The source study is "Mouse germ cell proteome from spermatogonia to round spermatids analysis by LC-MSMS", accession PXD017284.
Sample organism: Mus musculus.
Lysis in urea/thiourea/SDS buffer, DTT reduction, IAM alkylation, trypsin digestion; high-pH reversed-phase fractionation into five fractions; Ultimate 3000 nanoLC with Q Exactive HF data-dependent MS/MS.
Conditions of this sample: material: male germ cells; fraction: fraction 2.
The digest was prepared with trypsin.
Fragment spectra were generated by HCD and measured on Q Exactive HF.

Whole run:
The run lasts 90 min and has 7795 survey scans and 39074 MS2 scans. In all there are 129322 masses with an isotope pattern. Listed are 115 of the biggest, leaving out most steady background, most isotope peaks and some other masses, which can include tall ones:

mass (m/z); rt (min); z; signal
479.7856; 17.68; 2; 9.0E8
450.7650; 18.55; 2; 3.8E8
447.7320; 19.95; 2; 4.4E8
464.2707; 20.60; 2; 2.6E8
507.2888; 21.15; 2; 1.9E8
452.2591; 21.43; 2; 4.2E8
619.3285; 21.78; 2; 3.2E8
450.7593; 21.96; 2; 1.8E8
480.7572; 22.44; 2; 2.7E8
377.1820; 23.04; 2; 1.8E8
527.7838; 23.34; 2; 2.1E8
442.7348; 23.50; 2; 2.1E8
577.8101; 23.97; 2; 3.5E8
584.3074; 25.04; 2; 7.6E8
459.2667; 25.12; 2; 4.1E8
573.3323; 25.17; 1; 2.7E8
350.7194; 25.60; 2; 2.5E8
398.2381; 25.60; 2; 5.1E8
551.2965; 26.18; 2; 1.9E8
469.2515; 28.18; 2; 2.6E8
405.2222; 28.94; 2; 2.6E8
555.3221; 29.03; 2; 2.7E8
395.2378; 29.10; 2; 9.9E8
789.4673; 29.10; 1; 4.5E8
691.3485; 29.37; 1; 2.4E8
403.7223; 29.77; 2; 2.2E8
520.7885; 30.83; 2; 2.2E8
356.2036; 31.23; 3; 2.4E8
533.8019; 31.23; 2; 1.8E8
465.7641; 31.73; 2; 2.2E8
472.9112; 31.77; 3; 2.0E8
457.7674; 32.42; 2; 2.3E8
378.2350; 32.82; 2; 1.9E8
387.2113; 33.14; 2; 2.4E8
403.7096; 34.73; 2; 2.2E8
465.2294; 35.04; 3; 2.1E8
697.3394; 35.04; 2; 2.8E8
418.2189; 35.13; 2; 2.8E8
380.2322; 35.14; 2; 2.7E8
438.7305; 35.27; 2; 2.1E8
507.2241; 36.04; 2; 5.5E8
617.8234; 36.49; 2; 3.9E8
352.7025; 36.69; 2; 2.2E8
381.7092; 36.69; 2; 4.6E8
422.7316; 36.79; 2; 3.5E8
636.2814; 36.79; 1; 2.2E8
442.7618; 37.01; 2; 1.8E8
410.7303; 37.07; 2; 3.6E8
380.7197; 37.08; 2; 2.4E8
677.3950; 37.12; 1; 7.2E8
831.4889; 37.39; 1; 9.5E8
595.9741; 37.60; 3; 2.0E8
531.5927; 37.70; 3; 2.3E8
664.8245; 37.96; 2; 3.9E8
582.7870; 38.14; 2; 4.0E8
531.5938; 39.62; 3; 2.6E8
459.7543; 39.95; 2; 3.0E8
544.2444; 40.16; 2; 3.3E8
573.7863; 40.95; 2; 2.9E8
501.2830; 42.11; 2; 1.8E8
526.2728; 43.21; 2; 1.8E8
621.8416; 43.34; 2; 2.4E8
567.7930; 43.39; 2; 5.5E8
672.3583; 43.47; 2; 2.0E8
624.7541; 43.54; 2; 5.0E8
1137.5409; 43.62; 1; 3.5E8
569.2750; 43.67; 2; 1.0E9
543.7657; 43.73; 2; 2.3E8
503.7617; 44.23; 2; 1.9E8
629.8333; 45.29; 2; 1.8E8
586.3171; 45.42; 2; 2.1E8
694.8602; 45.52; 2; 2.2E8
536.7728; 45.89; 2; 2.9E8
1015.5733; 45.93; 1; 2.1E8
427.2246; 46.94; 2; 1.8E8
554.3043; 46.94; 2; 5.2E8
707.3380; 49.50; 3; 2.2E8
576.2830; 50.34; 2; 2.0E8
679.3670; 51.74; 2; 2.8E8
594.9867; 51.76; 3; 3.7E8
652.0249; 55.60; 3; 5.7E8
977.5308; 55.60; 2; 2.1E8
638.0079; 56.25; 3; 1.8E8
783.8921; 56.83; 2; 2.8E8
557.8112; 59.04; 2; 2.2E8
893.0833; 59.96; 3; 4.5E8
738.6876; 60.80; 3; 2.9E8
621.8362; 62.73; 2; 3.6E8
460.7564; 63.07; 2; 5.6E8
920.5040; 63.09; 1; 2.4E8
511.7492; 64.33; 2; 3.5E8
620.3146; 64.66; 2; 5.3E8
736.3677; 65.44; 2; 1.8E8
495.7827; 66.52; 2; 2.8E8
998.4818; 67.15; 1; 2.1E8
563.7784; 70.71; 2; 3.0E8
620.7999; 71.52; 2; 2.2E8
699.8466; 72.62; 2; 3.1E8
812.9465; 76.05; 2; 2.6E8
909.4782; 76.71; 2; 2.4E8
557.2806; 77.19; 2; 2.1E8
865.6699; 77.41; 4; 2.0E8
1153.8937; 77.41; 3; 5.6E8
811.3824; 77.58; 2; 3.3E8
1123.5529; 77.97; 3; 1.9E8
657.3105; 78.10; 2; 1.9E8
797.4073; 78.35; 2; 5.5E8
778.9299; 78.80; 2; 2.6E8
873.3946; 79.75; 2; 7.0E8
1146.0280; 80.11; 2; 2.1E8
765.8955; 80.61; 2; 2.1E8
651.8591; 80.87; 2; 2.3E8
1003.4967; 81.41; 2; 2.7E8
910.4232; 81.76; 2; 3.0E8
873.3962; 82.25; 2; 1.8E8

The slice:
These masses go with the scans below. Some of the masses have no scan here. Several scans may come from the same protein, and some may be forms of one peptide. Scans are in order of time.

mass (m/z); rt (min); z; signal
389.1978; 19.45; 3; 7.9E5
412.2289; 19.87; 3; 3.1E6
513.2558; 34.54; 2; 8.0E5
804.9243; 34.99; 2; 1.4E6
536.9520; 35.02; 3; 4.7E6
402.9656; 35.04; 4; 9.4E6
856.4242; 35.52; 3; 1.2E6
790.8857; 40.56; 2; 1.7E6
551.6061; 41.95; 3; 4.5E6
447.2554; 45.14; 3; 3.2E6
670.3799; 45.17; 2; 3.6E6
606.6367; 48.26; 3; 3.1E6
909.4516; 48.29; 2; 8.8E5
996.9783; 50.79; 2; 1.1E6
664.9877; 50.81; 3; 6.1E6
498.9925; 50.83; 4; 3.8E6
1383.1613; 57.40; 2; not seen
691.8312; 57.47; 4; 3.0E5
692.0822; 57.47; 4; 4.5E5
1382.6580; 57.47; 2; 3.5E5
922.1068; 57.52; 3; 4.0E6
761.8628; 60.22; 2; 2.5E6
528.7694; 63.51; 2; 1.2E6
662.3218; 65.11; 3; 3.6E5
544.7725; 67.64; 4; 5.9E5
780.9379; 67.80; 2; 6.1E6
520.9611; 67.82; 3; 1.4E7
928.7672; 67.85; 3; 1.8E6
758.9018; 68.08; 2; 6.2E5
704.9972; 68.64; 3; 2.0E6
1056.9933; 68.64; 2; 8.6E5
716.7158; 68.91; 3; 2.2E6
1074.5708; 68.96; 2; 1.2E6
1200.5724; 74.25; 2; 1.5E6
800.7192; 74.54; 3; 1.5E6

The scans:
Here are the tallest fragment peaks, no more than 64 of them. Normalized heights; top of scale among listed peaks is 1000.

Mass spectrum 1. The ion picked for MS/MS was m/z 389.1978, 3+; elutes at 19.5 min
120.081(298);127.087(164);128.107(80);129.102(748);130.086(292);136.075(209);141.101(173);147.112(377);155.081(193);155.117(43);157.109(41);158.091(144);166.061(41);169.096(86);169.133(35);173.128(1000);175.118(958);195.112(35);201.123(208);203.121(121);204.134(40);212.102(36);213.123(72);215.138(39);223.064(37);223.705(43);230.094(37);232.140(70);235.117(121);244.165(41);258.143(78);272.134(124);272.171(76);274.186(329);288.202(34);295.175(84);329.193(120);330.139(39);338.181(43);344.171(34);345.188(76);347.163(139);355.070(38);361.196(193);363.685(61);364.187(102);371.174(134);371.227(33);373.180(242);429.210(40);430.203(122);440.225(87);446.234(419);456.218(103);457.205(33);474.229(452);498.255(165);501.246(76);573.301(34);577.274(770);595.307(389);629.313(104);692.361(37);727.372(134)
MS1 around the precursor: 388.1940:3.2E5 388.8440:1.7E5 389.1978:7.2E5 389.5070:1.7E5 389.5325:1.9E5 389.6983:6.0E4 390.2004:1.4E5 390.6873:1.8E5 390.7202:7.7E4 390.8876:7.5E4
Explained peaks: y1-H2O 157.11, y1-NH3 158.09, y1 175.12, y2-NH3 344.17, a3 345.19, y2 361.20, b3 373.18, a4 446.23, b4-H2O 456.22, b4-NH3 457.21, b4 474.23, y3 498.26, y4 595.31, y5 692.36
Best match: RSETPPHWR
Match confidence: 0.99
Runners-up: none in contention
Protein: Peptidyl-prolyl cis-trans isomerase G (Ppig, A2AR02)

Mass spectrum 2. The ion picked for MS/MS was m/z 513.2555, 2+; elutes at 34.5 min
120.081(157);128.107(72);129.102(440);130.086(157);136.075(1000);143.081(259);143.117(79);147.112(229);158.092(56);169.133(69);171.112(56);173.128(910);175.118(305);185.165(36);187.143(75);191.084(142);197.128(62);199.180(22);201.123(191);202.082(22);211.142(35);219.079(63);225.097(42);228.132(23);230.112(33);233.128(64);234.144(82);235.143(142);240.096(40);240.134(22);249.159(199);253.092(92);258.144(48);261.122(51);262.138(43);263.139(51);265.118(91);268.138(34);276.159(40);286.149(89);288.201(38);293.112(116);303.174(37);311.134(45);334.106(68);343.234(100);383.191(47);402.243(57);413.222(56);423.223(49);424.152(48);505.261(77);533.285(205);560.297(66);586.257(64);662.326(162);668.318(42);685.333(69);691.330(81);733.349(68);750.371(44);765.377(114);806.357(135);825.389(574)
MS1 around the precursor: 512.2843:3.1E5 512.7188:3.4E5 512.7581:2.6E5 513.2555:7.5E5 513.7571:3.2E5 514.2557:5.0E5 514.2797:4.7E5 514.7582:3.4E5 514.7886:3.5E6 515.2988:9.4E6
Explained peaks: imm. Y 136.08, y1-NH3 158.09, a2 173.13, y1 175.12, b2 201.12, VQ internal 228.13, VY-CO internal 235.14, VY internal 263.14, YE-CO internal 265.12, y2-NH3 286.15, YE internal 293.11, y2 303.17, y3 402.24, YEM internal 424.15, y4 533.29, y5 662.33, y6 825.39
Best match: TVYEMVQR
Match confidence: 0.99
Runners-up: none in contention
Protein: Ral GTPase-activating protein subunit alpha-2 (Ralgapa2, A3KGS3)

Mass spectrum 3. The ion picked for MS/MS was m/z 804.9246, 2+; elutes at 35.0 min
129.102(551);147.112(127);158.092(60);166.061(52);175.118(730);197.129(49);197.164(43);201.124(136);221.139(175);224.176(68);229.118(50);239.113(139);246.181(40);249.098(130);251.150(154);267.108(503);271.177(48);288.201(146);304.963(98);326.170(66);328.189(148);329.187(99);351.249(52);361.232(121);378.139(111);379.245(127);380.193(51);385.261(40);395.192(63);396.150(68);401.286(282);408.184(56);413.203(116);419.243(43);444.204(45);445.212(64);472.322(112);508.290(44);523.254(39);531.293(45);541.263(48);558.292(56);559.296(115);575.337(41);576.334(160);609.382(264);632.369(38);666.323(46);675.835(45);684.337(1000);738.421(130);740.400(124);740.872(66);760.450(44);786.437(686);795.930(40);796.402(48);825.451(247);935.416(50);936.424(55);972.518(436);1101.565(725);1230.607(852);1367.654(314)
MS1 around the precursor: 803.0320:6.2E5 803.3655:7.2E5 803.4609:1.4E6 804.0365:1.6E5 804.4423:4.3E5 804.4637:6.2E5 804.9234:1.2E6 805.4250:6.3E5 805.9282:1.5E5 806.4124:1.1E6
Explained peaks: y1-NH3 158.09, y1 175.12, b2-H2O 224.18, HE-CO internal 239.11, HE-H2O internal 249.10, IH internal 251.15, HE internal 267.11, y2-NH3 271.18, y2 288.20, a3 351.25, b3-H2O 361.23, HEE-H2O internal 378.14, b3 379.25, IHE internal 380.19, HEE internal 396.15, y3 401.29, y4 472.32, b4 508.29, y5 609.38, y11^2+ 684.34, y6 738.42, y12^2+ 740.87, p-NH3^2+ 796.40, y7 825.45, y8 972.52, y9 1101.57, y10 1230.61, y11 1367.65
Best match: KIHEEFSEHALLR
Match confidence: 0.99
Runners-up: none in contention
Protein: Exosome complex exonuclease RRP44 (Dis3, Q9CSH3)

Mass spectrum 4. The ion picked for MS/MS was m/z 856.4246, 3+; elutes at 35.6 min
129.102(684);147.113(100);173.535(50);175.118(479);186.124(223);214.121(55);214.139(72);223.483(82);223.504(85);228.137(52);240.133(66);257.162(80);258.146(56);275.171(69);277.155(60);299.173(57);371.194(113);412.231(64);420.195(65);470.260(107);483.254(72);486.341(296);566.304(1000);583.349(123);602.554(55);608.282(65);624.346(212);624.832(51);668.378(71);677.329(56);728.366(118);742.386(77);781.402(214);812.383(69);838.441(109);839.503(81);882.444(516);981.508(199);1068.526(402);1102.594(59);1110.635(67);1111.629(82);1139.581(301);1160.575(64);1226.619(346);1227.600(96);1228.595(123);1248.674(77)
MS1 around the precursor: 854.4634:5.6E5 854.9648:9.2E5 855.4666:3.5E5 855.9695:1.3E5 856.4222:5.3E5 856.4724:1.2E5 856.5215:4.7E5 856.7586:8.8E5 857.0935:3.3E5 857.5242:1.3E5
Explained peaks: y1-H2O 129.10, y1 147.11, b2 186.12, y2-H2O 257.16, y2-NH3 258.15, y2 275.17, QGL internal 299.17, y3 412.23, PSQGL internal 483.25, y5 566.30, b7 668.38, y6-NH3 677.33, y7 781.40, b9-H2O 838.44, y8 882.44, y9 981.51, y10 1068.53, y11 1139.58, y12 1226.62, b12 1228.60
Best match: GKPSQGLSTEENLSASVTSQPGHQK
Match confidence: 0.99
Runners-up: none in contention
Protein: Transmembrane anterior posterior transformation protein 1 (Tapt1, Q4VBD2)

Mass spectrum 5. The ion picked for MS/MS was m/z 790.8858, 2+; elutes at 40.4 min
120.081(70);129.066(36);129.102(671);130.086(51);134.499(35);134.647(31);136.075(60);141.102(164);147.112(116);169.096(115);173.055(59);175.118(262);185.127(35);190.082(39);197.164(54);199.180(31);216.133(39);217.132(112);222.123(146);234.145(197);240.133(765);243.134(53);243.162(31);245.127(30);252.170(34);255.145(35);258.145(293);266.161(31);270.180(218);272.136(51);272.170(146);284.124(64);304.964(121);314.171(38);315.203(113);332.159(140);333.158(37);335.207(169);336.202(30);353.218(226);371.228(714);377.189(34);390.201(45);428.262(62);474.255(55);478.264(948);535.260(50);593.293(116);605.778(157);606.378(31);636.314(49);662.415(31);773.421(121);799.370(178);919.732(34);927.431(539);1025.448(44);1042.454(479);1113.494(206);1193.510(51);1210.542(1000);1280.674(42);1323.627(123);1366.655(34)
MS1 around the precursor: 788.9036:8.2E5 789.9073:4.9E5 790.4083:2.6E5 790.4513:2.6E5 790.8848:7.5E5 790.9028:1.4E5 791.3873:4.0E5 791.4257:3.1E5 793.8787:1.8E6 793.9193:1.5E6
Explained peaks: imm. Y 136.08, PA-CO internal 141.10, PA internal 169.10, y1 175.12, b2-H2O 240.13, b2 258.15, PAN[+0.9840] internal 284.12, y3-NH3 332.16, b3-H2O 353.22, b3 371.23, y4 535.26, y10^2+ 605.78, y5 636.31, y6 799.37, y7 927.43, y8 1042.45, y9 1113.49, y10-NH3 1193.51, y10 1210.54, y11 1323.63
Best match: EKLPAN[+0.9840]QYTWSSR
Match confidence: 0.99
Runners-up: none in contention
Protein: Tripeptidyl-peptidase 2 (Tpp2, Q64514)

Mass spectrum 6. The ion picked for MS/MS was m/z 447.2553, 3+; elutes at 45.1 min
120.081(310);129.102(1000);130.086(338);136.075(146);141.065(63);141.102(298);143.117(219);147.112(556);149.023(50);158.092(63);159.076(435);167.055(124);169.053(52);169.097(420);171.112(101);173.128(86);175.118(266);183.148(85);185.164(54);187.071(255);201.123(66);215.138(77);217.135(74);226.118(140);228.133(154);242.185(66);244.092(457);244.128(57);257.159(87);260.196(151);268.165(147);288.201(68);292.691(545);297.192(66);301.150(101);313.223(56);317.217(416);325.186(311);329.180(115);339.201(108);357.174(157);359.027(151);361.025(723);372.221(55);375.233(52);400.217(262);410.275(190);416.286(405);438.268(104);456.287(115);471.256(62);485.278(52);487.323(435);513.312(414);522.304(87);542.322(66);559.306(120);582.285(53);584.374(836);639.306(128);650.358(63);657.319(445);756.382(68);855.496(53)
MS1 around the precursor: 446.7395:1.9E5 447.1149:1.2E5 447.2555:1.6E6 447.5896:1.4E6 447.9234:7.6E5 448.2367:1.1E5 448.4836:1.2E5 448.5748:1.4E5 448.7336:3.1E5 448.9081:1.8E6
Explained peaks: y1-H2O 129.10, y1-NH3 130.09, PA-CO internal 141.10, GL-CO internal 143.12, y1 147.11, a2 159.08, PA internal 169.10, GL internal 171.11, b2 187.07, AVG internal 228.13, y2-H2O 242.19, b3 244.09, KN[+0.9840] internal 244.13, y2 260.20, VPA internal 268.17, y6^2+ 292.69, KN[+0.9840]G internal 301.15, y3 317.22, GVPA internal 325.19, a4 329.18, b4 357.17, KN[+0.9840]GV internal 400.22, y4 416.29, PAVGL internal 438.27, y5 487.32, b6-H2O 582.29, y6 584.37, b7-H2O 639.31, b7 657.32, b8 756.38, y9 855.50
Best match: DAGLKN[+0.9840]GVPAVGLK
Match confidence: 0.98
Runners-up: none in contention
Protein: Coatomer subunit alpha (Copa, Q8CIE6)

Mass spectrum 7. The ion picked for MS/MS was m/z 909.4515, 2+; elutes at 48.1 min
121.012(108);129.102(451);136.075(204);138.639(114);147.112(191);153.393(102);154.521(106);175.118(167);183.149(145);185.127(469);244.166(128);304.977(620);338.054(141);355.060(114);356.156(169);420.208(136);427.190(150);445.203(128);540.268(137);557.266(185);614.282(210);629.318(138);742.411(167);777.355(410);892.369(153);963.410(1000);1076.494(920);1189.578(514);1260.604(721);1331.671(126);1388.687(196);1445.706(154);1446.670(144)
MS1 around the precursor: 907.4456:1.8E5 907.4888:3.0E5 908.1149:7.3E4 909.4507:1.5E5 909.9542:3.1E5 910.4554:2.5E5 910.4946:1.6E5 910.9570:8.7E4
Explained peaks: y1-H2O 129.10, imm. Y 136.08, y1 147.11, b2 185.13, a3 244.17, y4 420.21, b7-H2O 540.27, y5 557.27, y6 614.28, b8 629.32, b9 742.41, y7 777.36, y8 892.37, y9 963.41, y10 1076.49, y11 1189.58, y12 1260.60, y13 1331.67, y14 1388.69, y15 1445.71
Best match: IASTGGAALIADYGHDGTK
Match confidence: 0.99
Runners-up: none in contention
Protein: Protein arginine methyltransferase NDUFAF7, mitochondrial (Ndufaf7, Q9CWG8)

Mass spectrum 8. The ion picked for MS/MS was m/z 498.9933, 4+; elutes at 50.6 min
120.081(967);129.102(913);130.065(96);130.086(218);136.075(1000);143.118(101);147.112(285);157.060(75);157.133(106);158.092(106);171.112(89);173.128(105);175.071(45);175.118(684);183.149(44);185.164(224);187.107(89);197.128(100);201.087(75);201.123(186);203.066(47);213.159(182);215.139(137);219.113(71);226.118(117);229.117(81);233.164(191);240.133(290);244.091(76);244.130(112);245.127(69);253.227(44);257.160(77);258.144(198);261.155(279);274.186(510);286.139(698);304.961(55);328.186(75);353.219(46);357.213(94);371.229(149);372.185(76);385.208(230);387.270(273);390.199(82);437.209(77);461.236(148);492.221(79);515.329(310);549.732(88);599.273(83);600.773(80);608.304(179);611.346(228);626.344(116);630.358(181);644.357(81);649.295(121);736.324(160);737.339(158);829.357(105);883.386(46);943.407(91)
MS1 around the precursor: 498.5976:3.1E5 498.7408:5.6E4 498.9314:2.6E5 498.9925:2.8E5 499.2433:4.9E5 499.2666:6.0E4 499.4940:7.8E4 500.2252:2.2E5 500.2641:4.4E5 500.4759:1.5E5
Explained peaks: imm. F 120.08, imm. Y 136.08, y1-NH3 158.09, y1 175.12, b2-H2O 240.13, y2-NH3 257.16, b2 258.14, y2 274.19, y3 387.27, y4 515.33, b10^2+ 600.77, y5 630.36, y12-H2O^2+ 737.34
Best match: KEPFFHGQDNYDQLVR
Match confidence: 0.90
Runners-up: none in contention
Protein: Casein kinase II subunit alpha' (Csnk2a2, O54833)
Probably mixed in: LKDISSLEFAENK [z=3] - y1 147.11, y2 261.16, b3 357.21, y3 390.20, y4 461.24, y5 608.30, b6 644.36

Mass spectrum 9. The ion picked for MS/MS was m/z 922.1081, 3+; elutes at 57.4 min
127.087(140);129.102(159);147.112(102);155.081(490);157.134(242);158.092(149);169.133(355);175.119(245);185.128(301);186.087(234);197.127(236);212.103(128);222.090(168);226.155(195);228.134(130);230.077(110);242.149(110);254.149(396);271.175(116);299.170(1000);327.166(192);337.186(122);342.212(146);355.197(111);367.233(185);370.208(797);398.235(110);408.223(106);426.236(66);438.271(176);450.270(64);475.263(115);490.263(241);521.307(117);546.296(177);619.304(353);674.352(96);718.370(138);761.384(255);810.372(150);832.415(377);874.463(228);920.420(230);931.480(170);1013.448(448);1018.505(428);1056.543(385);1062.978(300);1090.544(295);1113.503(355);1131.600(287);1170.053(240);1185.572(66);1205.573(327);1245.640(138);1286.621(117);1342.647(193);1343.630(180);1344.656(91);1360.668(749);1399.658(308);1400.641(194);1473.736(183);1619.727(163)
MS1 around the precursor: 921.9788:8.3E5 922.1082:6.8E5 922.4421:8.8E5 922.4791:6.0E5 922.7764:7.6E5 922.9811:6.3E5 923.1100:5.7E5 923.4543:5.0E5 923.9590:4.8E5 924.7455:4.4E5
Explained peaks: b2-H2O 155.08, y1-NH3 158.09, y1 175.12, b3-H2O 212.10, GPV internal 254.15, a4 299.17, b4 327.17, TGPV internal 355.20, GPVL internal 367.23, b5-H2O 408.22, b5 426.24, y5 475.26, b6-H2O 521.31, y6 546.30, y7 674.35, y8 761.38, y16^2+ 810.37, y9 874.46, y18^2+ 920.42, y20^2+ 1013.45, y21^2+ 1062.98, y11 1090.54, y22^2+ 1113.50, y23^2+ 1170.05, y12 1205.57, b27-H2O^2+ 1286.62, y13 1342.65, y14 1399.66, y16 1619.73
Best match: ATGPVLTVGEGYGYGHDSELSQASAAAR
Match confidence: 0.99
Runners-up: none in contention
Protein: a variant or close relative of RNA-binding protein 4B (Rbm4b, Q8VE92)

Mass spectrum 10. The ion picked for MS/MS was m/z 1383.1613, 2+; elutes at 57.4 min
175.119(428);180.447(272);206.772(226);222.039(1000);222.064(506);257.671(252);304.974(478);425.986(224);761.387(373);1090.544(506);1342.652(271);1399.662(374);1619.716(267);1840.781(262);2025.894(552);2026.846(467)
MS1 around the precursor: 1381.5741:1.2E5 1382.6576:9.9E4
Explained peaks: y1 175.12, y8 761.39, y11 1090.54, y13 1342.65, y14 1399.66, y16 1619.72, y20 2025.89
Best match: ATGPVLTVGEGYGYGHDSELSQASAAAR selected as M+1
Match confidence: 0.90
Runners-up: none in contention
Protein: a variant or close relative of RNA-binding protein 4B (Rbm4b, Q8VE92)

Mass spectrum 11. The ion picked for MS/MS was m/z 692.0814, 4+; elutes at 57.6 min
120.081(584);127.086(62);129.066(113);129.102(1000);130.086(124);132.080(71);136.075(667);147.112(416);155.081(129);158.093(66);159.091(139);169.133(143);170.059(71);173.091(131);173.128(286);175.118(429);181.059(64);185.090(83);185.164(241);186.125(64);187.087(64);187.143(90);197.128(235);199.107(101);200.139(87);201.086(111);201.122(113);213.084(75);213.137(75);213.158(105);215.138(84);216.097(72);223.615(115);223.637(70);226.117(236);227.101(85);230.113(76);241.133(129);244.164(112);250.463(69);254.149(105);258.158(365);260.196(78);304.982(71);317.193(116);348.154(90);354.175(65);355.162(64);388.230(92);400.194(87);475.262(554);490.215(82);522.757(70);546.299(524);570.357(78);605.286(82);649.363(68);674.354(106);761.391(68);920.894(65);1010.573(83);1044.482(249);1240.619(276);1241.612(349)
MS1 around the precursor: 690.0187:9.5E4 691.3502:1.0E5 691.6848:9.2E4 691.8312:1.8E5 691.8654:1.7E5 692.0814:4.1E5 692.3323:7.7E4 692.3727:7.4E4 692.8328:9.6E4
Explained peaks: imm. Y 136.08, b2-H2O 155.08, y1-NH3 158.09, b2 173.09, y1 175.12, b3 230.11, GPV internal 254.15, y3 317.19, y4 388.23, y5 475.26, y6 546.30, y7 674.35, y8 761.39
Best match: ATGPVLTVGEGYGYGHDSELSQASAAAR selected as M+1
Match confidence: 0.90
Runners-up: none in contention
Protein: a variant or close relative of RNA-binding protein 4B (Rbm4b, Q8VE92)

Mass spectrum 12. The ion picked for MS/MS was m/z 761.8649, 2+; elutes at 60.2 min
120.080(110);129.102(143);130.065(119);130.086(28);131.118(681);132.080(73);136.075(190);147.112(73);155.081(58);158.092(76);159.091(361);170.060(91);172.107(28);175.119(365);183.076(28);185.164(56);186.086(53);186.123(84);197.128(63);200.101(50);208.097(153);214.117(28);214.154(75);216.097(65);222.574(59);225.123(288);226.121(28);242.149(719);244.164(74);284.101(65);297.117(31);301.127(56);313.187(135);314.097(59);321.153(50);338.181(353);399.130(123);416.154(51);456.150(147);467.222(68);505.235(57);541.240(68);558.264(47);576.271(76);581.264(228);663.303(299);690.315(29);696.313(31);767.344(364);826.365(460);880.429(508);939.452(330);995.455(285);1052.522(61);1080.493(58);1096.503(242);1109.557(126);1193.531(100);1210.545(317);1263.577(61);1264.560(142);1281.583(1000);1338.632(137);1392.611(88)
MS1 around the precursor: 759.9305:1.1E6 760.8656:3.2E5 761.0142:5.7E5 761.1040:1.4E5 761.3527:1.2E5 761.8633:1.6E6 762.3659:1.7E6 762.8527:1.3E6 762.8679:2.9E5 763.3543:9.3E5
Explained peaks: imm. Y 136.08, y1-NH3 158.09, imm. W 159.09, QA-CO internal 172.11, y1 175.12, AN internal 186.09, QA internal 200.10, a2 214.15, NT internal 216.10, b2-NH3 225.12, b2 242.15, b3 313.19, y2-NH3 321.15, y2 338.18, y3 467.22, y4 581.26, y11-H2O^2+ 696.31, y5 767.34, y6 880.43, y7 995.46, y8 1096.50, y9 1210.55, y10-H2O 1263.58, y10-NH3 1264.56, y10 1281.58, y11-NH3 1392.61
Best match: LQANTDLWNEYR
Match confidence: 0.99
Runners-up: none in contention
Protein: EPM2A-interacting protein 1 (Epm2aip1, Q8VEH5)
Probably mixed in: WGGDGLLYSASQDR [z=2] - b3 301.13, b4 416.15, y4 505.24, y5 576.27, y6 663.30, y7 826.37, y8 939.45, y10 1109.56, y13 1338.63

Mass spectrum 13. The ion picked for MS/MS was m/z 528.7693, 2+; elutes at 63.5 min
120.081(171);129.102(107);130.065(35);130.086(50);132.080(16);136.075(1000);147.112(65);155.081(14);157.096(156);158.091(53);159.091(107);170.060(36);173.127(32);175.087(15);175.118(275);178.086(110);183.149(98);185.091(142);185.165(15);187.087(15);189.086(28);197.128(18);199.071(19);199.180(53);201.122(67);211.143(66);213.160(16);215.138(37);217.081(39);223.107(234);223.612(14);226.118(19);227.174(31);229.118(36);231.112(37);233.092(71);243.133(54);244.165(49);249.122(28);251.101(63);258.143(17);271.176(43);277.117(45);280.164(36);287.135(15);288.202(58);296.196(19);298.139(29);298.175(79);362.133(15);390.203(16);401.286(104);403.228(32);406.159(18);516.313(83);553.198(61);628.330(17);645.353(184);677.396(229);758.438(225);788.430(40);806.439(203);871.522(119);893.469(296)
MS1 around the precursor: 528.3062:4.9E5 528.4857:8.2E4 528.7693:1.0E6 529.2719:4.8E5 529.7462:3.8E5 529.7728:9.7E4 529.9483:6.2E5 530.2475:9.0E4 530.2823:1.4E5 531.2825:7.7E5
Explained peaks: imm. F 120.08, imm. Y 136.08, y1-NH3 158.09, y1 175.12, SE-CO internal 189.09, SE-H2O internal 199.07, LL-CO internal 199.18, EL-CO internal 215.14, SE internal 217.08, a2 223.11, LL internal 227.17, b2-H2O 233.09, EL internal 243.13, EF-CO internal 249.12, b2 251.10, y2-NH3 271.18, EF internal 277.12, y2 288.20, b3-H2O 362.13, FEL internal 390.20, y3 401.29, EFE internal 406.16, y5 677.40, y6-H2O 788.43, y6 806.44, y7 893.47
Best match: YSEFELLR
Match confidence: 0.99
Runners-up: none in contention
Protein: Sorting nexin-4 (Snx4, Q91YJ2)
Probably mixed in: SPLLEIVER [z=2] - b2 185.09, b3 298.18, y3 403.23, y4 516.31, y5 645.35, y6 758.44, y7 871.52

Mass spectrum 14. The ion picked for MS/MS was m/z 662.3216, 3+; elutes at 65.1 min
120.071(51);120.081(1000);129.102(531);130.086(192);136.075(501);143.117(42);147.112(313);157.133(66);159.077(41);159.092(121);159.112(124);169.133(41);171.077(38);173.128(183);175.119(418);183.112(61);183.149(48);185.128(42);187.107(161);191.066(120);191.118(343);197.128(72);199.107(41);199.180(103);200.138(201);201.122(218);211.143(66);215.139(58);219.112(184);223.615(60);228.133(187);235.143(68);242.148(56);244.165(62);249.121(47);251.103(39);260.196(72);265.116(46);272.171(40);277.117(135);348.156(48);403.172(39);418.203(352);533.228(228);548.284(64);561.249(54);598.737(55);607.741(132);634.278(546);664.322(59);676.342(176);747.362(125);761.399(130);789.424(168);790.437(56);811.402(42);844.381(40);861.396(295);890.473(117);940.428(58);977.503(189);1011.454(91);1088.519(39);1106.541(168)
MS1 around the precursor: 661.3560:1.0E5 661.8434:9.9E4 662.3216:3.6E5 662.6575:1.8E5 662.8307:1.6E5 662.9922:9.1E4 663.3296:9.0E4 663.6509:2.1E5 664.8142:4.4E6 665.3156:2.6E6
Explained peaks: imm. F 120.08, imm. Y 136.08, AI-CO internal 157.13, y1 175.12, AI internal 185.13, IT-H2O internal 197.13, IN-CO internal 200.14, IT internal 215.14, IN internal 228.13, FE-CO internal 249.12, YS internal 251.10, FE internal 277.12, FEA internal 348.16, y3 418.20, y4 533.23, y5 634.28, b6 664.32, b12^2+ 676.34, y6 747.36, b7 811.40, y7-NH3 844.38, y7 861.40, b8 940.43, b10-H2O 1106.54
Best match: GKYSEVFEAINITN[+0.9840]NER
Match confidence: 0.98
Runners-up: none in contention
Protein: Casein kinase II subunit alpha' (Csnk2a2, O54833)

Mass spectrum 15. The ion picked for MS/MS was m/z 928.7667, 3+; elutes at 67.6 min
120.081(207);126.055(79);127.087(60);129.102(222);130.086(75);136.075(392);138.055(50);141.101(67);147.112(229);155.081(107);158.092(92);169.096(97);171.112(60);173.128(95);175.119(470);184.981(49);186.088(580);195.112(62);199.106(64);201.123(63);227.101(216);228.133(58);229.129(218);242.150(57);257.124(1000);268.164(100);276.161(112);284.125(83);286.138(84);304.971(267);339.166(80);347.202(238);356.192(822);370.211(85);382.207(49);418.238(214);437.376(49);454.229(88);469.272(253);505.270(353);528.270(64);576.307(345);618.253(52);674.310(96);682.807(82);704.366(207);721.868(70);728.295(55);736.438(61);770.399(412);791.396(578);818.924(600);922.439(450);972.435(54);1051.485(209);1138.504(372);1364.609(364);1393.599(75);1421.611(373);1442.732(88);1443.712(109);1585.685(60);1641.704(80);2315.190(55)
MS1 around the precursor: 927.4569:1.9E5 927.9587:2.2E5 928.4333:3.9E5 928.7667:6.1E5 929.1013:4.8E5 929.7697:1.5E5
Explained peaks: GP-CO internal 127.09, imm. Y 136.08, PA-CO internal 141.10, GP internal 155.08, a2 158.09, PA internal 169.10, AV internal 171.11, y1 175.12, b2 186.09, PE-CO internal 199.11, PE internal 227.10, AVG internal 228.13, a3 229.13, AAV internal 242.15, b3 257.12, PAV internal 268.16, y2 276.16, GPE internal 284.13, VGE internal 286.14, b4-NH3 339.17, y3 347.20, b4 356.19, y4 418.24, PAVGE internal 454.23, b5 469.27, y5 505.27, y6 576.31, y13^2+ 682.81, y7 704.37, b8 736.44, y8 791.40, y9 922.44, y10 1051.49, y11 1138.50, y13 1364.61, y14 1421.61, y16 1641.70
Best match: NAAVLPAVGEGYGYGPESEMSQASAATR selected as M+1
Match confidence: 0.99
Runners-up: none in contention
Protein: RNA-binding protein 4B (Rbm4b, Q8VE92)

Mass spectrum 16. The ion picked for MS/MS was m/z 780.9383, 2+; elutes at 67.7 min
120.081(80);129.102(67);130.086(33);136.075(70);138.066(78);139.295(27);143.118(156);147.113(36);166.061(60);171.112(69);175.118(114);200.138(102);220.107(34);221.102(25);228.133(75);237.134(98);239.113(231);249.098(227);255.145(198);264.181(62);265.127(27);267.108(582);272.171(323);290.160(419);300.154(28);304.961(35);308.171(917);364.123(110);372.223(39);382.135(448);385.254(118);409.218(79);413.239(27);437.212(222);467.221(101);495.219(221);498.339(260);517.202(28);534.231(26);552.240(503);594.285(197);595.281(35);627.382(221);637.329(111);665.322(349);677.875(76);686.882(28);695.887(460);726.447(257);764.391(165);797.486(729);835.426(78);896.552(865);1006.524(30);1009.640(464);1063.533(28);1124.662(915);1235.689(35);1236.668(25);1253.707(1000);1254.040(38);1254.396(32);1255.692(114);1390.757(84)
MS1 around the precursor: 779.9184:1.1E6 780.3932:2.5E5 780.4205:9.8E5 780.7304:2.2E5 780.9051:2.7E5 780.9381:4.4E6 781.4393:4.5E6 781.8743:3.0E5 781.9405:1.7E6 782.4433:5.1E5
Explained peaks: a2 143.12, b2 171.11, y1 175.12, VH internal 237.13, HE-CO internal 239.11, HE-H2O internal 249.10, y2-NH3 255.15, HE internal 267.11, y2 272.17, b3-H2O 290.16, AVE internal 300.15, b3 308.17, HED-H2O internal 364.12, HED internal 382.14, y3 385.25, a4 409.22, AVEL internal 413.24, b4 437.21, HEDI internal 495.22, y4 498.34, b5-H2O 534.23, b5 552.24, y5 627.38, a6 637.33, b6 665.32, y12-H2O^2+ 686.88, y12^2+ 695.89, y6 726.45, b7 764.39, y7 797.49, b8 835.43, y8 896.55, y9 1009.64, b10 1063.53, y10 1124.66, y11-H2O 1235.69, y11-NH3 1236.67, y11 1253.71, y12 1390.76
Best match: AVHEDIVAVELLPR
Match confidence: 0.99
Runners-up: none in contention
Protein: Exosome complex exonuclease RRP44 (Dis3, Q9CSH3)

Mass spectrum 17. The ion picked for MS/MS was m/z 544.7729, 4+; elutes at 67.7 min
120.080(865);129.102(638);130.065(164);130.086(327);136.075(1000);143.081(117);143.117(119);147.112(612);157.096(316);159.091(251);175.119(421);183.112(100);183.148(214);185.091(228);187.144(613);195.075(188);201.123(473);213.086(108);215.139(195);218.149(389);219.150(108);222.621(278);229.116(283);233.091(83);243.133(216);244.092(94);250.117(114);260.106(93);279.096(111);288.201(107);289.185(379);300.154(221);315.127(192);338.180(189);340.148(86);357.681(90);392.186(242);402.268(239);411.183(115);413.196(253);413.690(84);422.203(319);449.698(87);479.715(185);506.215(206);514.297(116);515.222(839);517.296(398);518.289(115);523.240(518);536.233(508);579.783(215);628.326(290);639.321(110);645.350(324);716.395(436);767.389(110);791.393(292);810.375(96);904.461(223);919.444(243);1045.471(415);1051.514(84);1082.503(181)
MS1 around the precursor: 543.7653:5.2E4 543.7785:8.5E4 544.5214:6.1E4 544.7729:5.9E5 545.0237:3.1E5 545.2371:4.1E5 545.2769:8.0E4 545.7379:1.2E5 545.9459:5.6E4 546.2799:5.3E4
Explained peaks: y1-H2O 129.10, y1-NH3 130.09, imm. Y 136.08, y1 147.11, y2-NH3 201.12, y2 218.15, y2 isotope 219.15, y3 289.19, DLA internal 300.15, AQD internal 315.13, y4 402.27, y5 517.30, b8^2+ 523.24, b9^2+ 579.78, y6-NH3 628.33, b5 639.32, y6 645.35, y7 716.40, b6 767.39, b8 1045.47
Best match: KHELMQYDLETAAQDLAAK selected as M+1
Match confidence: 0.99
Runners-up: none in contention
Protein: Sorting nexin-4 (Snx4, Q91YJ2)

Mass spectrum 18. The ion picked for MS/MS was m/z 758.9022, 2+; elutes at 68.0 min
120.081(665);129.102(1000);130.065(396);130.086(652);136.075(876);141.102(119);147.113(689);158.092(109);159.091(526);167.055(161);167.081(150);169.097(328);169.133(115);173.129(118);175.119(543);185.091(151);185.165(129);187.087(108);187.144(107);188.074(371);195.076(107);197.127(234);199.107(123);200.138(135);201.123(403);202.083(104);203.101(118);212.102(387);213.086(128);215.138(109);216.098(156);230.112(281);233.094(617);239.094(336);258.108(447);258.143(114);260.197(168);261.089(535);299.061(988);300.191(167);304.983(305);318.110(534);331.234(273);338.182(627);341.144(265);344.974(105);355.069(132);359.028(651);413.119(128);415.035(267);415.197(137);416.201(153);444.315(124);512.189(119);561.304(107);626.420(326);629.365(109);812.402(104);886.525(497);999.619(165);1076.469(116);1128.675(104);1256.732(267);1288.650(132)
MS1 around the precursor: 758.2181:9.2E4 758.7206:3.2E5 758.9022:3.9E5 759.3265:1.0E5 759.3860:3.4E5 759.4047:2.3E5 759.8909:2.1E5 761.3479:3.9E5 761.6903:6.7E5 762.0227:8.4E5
Explained peaks: y1-H2O 129.10, y1-NH3 130.09, y1 147.11, a2 233.09, EGA internal 258.11, y2 260.20, b2 261.09, b3 318.11, y3 331.23, y4 444.32, y6-H2O 626.42, y8 886.53, y9 999.62, y10 1128.68, y12 1256.73
Best match: MEGAEINQSLLALK
Match confidence: 0.99
Runners-up: none in contention
Protein: Kinesin-like protein KIF24 (Kif24, Q6NWW5)

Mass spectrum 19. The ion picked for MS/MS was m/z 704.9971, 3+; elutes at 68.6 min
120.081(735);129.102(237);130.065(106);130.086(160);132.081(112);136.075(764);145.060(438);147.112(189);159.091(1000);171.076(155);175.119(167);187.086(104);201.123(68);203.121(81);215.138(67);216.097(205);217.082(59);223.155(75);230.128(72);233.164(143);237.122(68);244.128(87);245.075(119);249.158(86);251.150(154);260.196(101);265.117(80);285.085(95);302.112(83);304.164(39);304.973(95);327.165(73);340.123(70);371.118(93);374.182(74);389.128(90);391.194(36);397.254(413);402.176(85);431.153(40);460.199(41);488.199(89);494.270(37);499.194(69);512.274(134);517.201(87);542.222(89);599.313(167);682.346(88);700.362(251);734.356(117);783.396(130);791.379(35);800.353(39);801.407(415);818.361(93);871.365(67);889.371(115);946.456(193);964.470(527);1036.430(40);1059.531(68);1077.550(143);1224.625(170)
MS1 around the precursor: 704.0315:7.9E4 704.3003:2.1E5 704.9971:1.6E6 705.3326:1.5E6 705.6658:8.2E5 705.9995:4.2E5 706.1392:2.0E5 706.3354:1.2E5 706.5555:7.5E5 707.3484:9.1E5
Explained peaks: imm. F 120.08, y1-H2O 129.10, y1-NH3 130.09, imm. Y 136.08, b2 145.06, y1 147.11, imm. W 159.09, b3 216.10, ES internal 217.08, HI-CO internal 223.16, YT-CO internal 237.12, SGV internal 244.13, DE internal 245.08, HI internal 251.15, y2 260.20, YT internal 265.12, WD internal 302.11, GVF internal 304.16, SN[+0.9840]H internal 340.12, a4 374.18, DESG internal 389.13, SGVF internal 391.19, y3 397.25, b4 402.18, WDE internal 431.15, y4-H2O 494.27, b5-H2O 499.19, b5 517.20, y5 599.31, y6-H2O 682.35, y6 700.36, y7-H2O 783.40, y7 801.41, b9 889.37, y8-H2O 946.46, y8 964.47, b10 1036.43, y9 1077.55, y10 1224.63
Best match: SGAWDESGVFIYTTSN[+0.9840]HIK
Match confidence: 0.98
Runners-up: none in contention
Protein: Coatomer subunit alpha (Copa, Q8CIE6)

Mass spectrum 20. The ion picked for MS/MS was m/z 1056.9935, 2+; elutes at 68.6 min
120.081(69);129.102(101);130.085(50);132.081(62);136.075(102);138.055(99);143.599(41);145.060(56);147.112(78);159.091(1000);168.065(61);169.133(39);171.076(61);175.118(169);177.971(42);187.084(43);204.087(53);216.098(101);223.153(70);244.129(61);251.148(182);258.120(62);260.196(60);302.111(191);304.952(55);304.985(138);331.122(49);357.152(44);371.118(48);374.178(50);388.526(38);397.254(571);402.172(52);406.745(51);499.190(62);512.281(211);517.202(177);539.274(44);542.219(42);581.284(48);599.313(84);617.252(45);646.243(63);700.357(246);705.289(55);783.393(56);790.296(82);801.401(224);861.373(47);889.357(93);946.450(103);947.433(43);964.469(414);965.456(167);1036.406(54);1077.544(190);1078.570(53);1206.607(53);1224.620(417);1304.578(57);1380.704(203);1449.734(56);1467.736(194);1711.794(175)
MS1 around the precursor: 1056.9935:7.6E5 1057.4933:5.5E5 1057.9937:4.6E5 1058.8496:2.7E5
The same neutral mass as scan 19, in a different charge state and at about the same time. Recurring here: that scan's y2, y3, y5, y6, y7, y8, y9 and y10.
Explained peaks: imm. F 120.08, y1-H2O 129.10, y1-NH3 130.09, imm. Y 136.08, b2 145.06, y1 147.11, imm. W 159.09, b3 216.10, HI-CO internal 223.15, SGV internal 244.13, HI internal 251.15, AW internal 258.12, y2 260.20, WD internal 302.11, a4 374.18, y3 397.25, b4 402.17, b5-H2O 499.19, y4 512.28, b5 517.20, y9^2+ 539.27, y5 599.31, b6 646.24, y6 700.36, y7-H2O 783.39, b8 790.30, y7 801.40, a9 861.37, b9 889.36, y8-H2O 946.45, y8-NH3 947.43, y8 964.47, y9 1077.54, y10-H2O 1206.61, y10 1224.62, y12 1380.70, y13-H2O 1449.73, y13 1467.74, y15 1711.79
Best match: SGAWDESGVFIYTTSN[+0.9840]HIK
Match confidence: 0.99
Runners-up: none in contention
Protein: Coatomer subunit alpha (Copa, Q8CIE6)

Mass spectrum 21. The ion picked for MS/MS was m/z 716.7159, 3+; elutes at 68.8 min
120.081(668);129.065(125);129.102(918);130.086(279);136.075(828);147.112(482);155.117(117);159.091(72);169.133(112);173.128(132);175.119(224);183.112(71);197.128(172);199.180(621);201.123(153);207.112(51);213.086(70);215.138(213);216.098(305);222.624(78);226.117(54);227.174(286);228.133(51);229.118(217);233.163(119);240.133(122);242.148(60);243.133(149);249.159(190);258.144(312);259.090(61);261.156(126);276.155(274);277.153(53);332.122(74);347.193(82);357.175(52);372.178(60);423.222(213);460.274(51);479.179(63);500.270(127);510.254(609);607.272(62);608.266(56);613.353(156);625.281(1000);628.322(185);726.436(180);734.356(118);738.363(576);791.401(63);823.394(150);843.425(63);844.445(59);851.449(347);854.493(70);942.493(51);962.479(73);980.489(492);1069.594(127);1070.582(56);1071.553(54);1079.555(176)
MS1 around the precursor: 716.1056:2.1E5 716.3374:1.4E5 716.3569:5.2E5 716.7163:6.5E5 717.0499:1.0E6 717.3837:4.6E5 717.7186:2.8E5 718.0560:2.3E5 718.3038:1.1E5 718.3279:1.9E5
Explained peaks: imm. F 120.08, y1-H2O 129.10, y1-NH3 130.09, y1 147.11, b3-H2O^2+ 169.13, a2 199.18, VE-CO internal 201.12, EL-CO internal 215.14, QS internal 216.10, b2 227.17, QV internal 228.13, VE internal 229.12, LQ internal 242.15, EL internal 243.13, y2-H2O 258.14, EE internal 259.09, y2 276.16, QVE internal 357.18, y3 423.22, N[+0.9840]SFE internal 479.18, IKEE internal 500.27, y4 510.25, y5-H2O 607.27, b5 613.35, y5 625.28, b6 726.44, y6 738.36, y7 851.45, b7 854.49, y8-H2O 962.48, y8 980.49, b9 1069.59, y9 1079.56
Best match: LIKEELQSQVELLN[+0.9840]SFEK
Match confidence: 0.99
Runners-up: none in contention
Protein: Tripeptidyl-peptidase 2 (Tpp2, Q64514)

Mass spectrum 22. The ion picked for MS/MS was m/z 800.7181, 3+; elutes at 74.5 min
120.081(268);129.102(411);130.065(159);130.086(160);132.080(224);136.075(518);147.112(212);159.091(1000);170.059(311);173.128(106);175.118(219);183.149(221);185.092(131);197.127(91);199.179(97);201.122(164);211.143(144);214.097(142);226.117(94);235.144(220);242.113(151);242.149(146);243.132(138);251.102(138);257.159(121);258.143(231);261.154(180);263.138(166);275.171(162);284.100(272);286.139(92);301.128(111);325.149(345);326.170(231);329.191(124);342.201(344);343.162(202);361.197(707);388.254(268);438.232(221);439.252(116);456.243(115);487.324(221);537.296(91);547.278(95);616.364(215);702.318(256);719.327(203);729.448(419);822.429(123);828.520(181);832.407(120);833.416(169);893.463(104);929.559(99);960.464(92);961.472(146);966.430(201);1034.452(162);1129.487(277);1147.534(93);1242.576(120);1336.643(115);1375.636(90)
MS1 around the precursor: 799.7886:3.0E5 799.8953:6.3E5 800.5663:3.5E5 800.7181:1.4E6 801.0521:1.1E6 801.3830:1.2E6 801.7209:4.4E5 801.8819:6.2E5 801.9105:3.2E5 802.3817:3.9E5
Explained peaks: y1-H2O 129.10, y1-NH3 130.09, y1 147.11, imm. W 159.09, y2-H2O 257.16, y2-NH3 258.14, y2 275.17, b2-NH3 284.10, b2 301.13, ENV-H2O internal 325.15, VLE internal 342.20, ENV internal 343.16, y3 388.25, y4 487.32, y5 616.36, y6 729.45, y7 828.52, y8 929.56
Best match: WNENVHC[+57.0215]LSEDSTVLEVLQK
Match confidence: 0.90
Runners-up: none in contention
Protein: Origin recognition complex subunit 4 (Orc4, O88708)

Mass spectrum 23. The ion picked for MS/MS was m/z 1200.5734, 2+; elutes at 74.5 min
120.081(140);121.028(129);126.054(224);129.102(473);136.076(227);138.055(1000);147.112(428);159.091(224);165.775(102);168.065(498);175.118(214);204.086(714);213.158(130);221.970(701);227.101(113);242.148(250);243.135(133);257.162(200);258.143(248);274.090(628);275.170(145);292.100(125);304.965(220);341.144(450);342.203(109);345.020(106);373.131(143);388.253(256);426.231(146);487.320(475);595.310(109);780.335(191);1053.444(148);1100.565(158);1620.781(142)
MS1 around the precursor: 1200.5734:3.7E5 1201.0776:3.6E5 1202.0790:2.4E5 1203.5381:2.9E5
Same neutral mass as scan 22, at another charge and at about the same time. Recurring here: scan 22's y1, y2, y3 and y4.
Explained peaks: y1-H2O 129.10, y1 147.11, imm. W 159.09, y2-NH3 258.14, y2 275.17, VLE internal 342.20, y3 388.25, y4 487.32, b6 780.34, b8 1053.44, y14 1620.78
Best match: WNENVHC[+57.0215]LSEDSTVLEVLQK
Match confidence: 0.90
Runners-up: none in contention
Protein: Origin recognition complex subunit 4 (Orc4, O88708)

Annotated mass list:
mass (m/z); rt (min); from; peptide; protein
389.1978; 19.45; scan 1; RSETPPHWR; Ppig
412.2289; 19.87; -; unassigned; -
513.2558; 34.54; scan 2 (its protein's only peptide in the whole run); TVYEMVQR; Ralgapa2 (rests on one peptide)
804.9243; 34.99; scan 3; KIHEEFSEHALLR; Dis3
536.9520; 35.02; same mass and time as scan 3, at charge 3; KIHEEFSEHALLR; Dis3
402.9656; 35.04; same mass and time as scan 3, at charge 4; KIHEEFSEHALLR; Dis3
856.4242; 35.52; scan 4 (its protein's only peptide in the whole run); GKPSQGLSTEENLSASVTSQPGHQK; Tapt1 (rests on one peptide)
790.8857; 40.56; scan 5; EKLPAN[+0.9840]QYTWSSR; Tpp2
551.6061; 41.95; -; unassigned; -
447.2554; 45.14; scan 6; DAGLKN[+0.9840]GVPAVGLK; Copa
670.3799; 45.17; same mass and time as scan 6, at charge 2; DAGLKN[+0.9840]GVPAVGLK; Copa
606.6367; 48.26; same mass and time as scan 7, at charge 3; IASTGGAALIADYGHDGTK; Ndufaf7
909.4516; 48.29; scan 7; IASTGGAALIADYGHDGTK; Ndufaf7
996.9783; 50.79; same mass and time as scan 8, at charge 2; KEPFFHGQDNYDQLVR; Csnk2a2
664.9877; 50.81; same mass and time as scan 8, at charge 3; KEPFFHGQDNYDQLVR; Csnk2a2
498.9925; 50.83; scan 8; KEPFFHGQDNYDQLVR; Csnk2a2
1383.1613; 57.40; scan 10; ATGPVLTVGEGYGYGHDSELSQASAAAR selected as M+1; a variant or close relative of Rbm4b
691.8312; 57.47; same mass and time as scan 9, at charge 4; ATGPVLTVGEGYGYGHDSELSQASAAAR; a variant or close relative of Rbm4b
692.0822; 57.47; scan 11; ATGPVLTVGEGYGYGHDSELSQASAAAR selected as M+1; a variant or close relative of Rbm4b
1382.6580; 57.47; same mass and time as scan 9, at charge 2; ATGPVLTVGEGYGYGHDSELSQASAAAR; a variant or close relative of Rbm4b
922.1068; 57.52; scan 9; ATGPVLTVGEGYGYGHDSELSQASAAAR; a variant or close relative of Rbm4b
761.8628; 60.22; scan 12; LQANTDLWNEYR; Epm2aip1
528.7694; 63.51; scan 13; YSEFELLR; Snx4
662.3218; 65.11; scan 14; GKYSEVFEAINITN[+0.9840]NER; Csnk2a2
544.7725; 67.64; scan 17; KHELMQYDLETAAQDLAAK selected as M+1; Snx4
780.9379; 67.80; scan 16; AVHEDIVAVELLPR; Dis3
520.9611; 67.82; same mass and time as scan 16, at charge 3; AVHEDIVAVELLPR; Dis3
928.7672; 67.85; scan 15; NAAVLPAVGEGYGYGPESEMSQASAATR selected as M+1; Rbm4b
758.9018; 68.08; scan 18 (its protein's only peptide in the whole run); MEGAEINQSLLALK; Kif24 (rests on one peptide)
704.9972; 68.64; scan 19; SGAWDESGVFIYTTSN[+0.9840]HIK; Copa
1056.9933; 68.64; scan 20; SGAWDESGVFIYTTSN[+0.9840]HIK; Copa
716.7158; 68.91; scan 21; LIKEELQSQVELLN[+0.9840]SFEK; Tpp2
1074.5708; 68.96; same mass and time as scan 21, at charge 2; LIKEELQSQVELLN[+0.9840]SFEK; Tpp2
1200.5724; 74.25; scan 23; WNENVHC[+57.0215]LSEDSTVLEVLQK; Orc4
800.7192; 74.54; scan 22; WNENVHC[+57.0215]LSEDSTVLEVLQK; Orc4

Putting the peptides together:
- Scans 3 and 16: 2 peptides of Exosome complex exonuclease RRP44 (Dis3, Q9CSH3). These scans cover residues 286-299 and 677-689 of its 958 residues.
- Scans 5 and 21: 2 peptides of Tripeptidyl-peptidase 2 (Tpp2, Q64514). These scans cover residues 169-186 and 400-412 of its 1262 residues.
- Scans 6, 19 and 20: 2 peptides of Coatomer subunit alpha (Copa, Q8CIE6). These scans cover residues 532-550 and 989-1002 of its 1224 residues.
- Scans 8 and 14: 2 peptides of Casein kinase II subunit alpha' (Csnk2a2, O54833). These scans cover residues 49-65 and 230-245 of its 350 residues.
- Scans 9, 10, 11 and 15: 2 peptides of RNA-binding protein 4B (Rbm4b, Q8VE92) or of its close relatives.
- Scans 13 and 17: 2 peptides of Sorting nexin-4 (Snx4, Q91YJ2). These scans cover residues 107-114 and 320-338 of its 450 residues.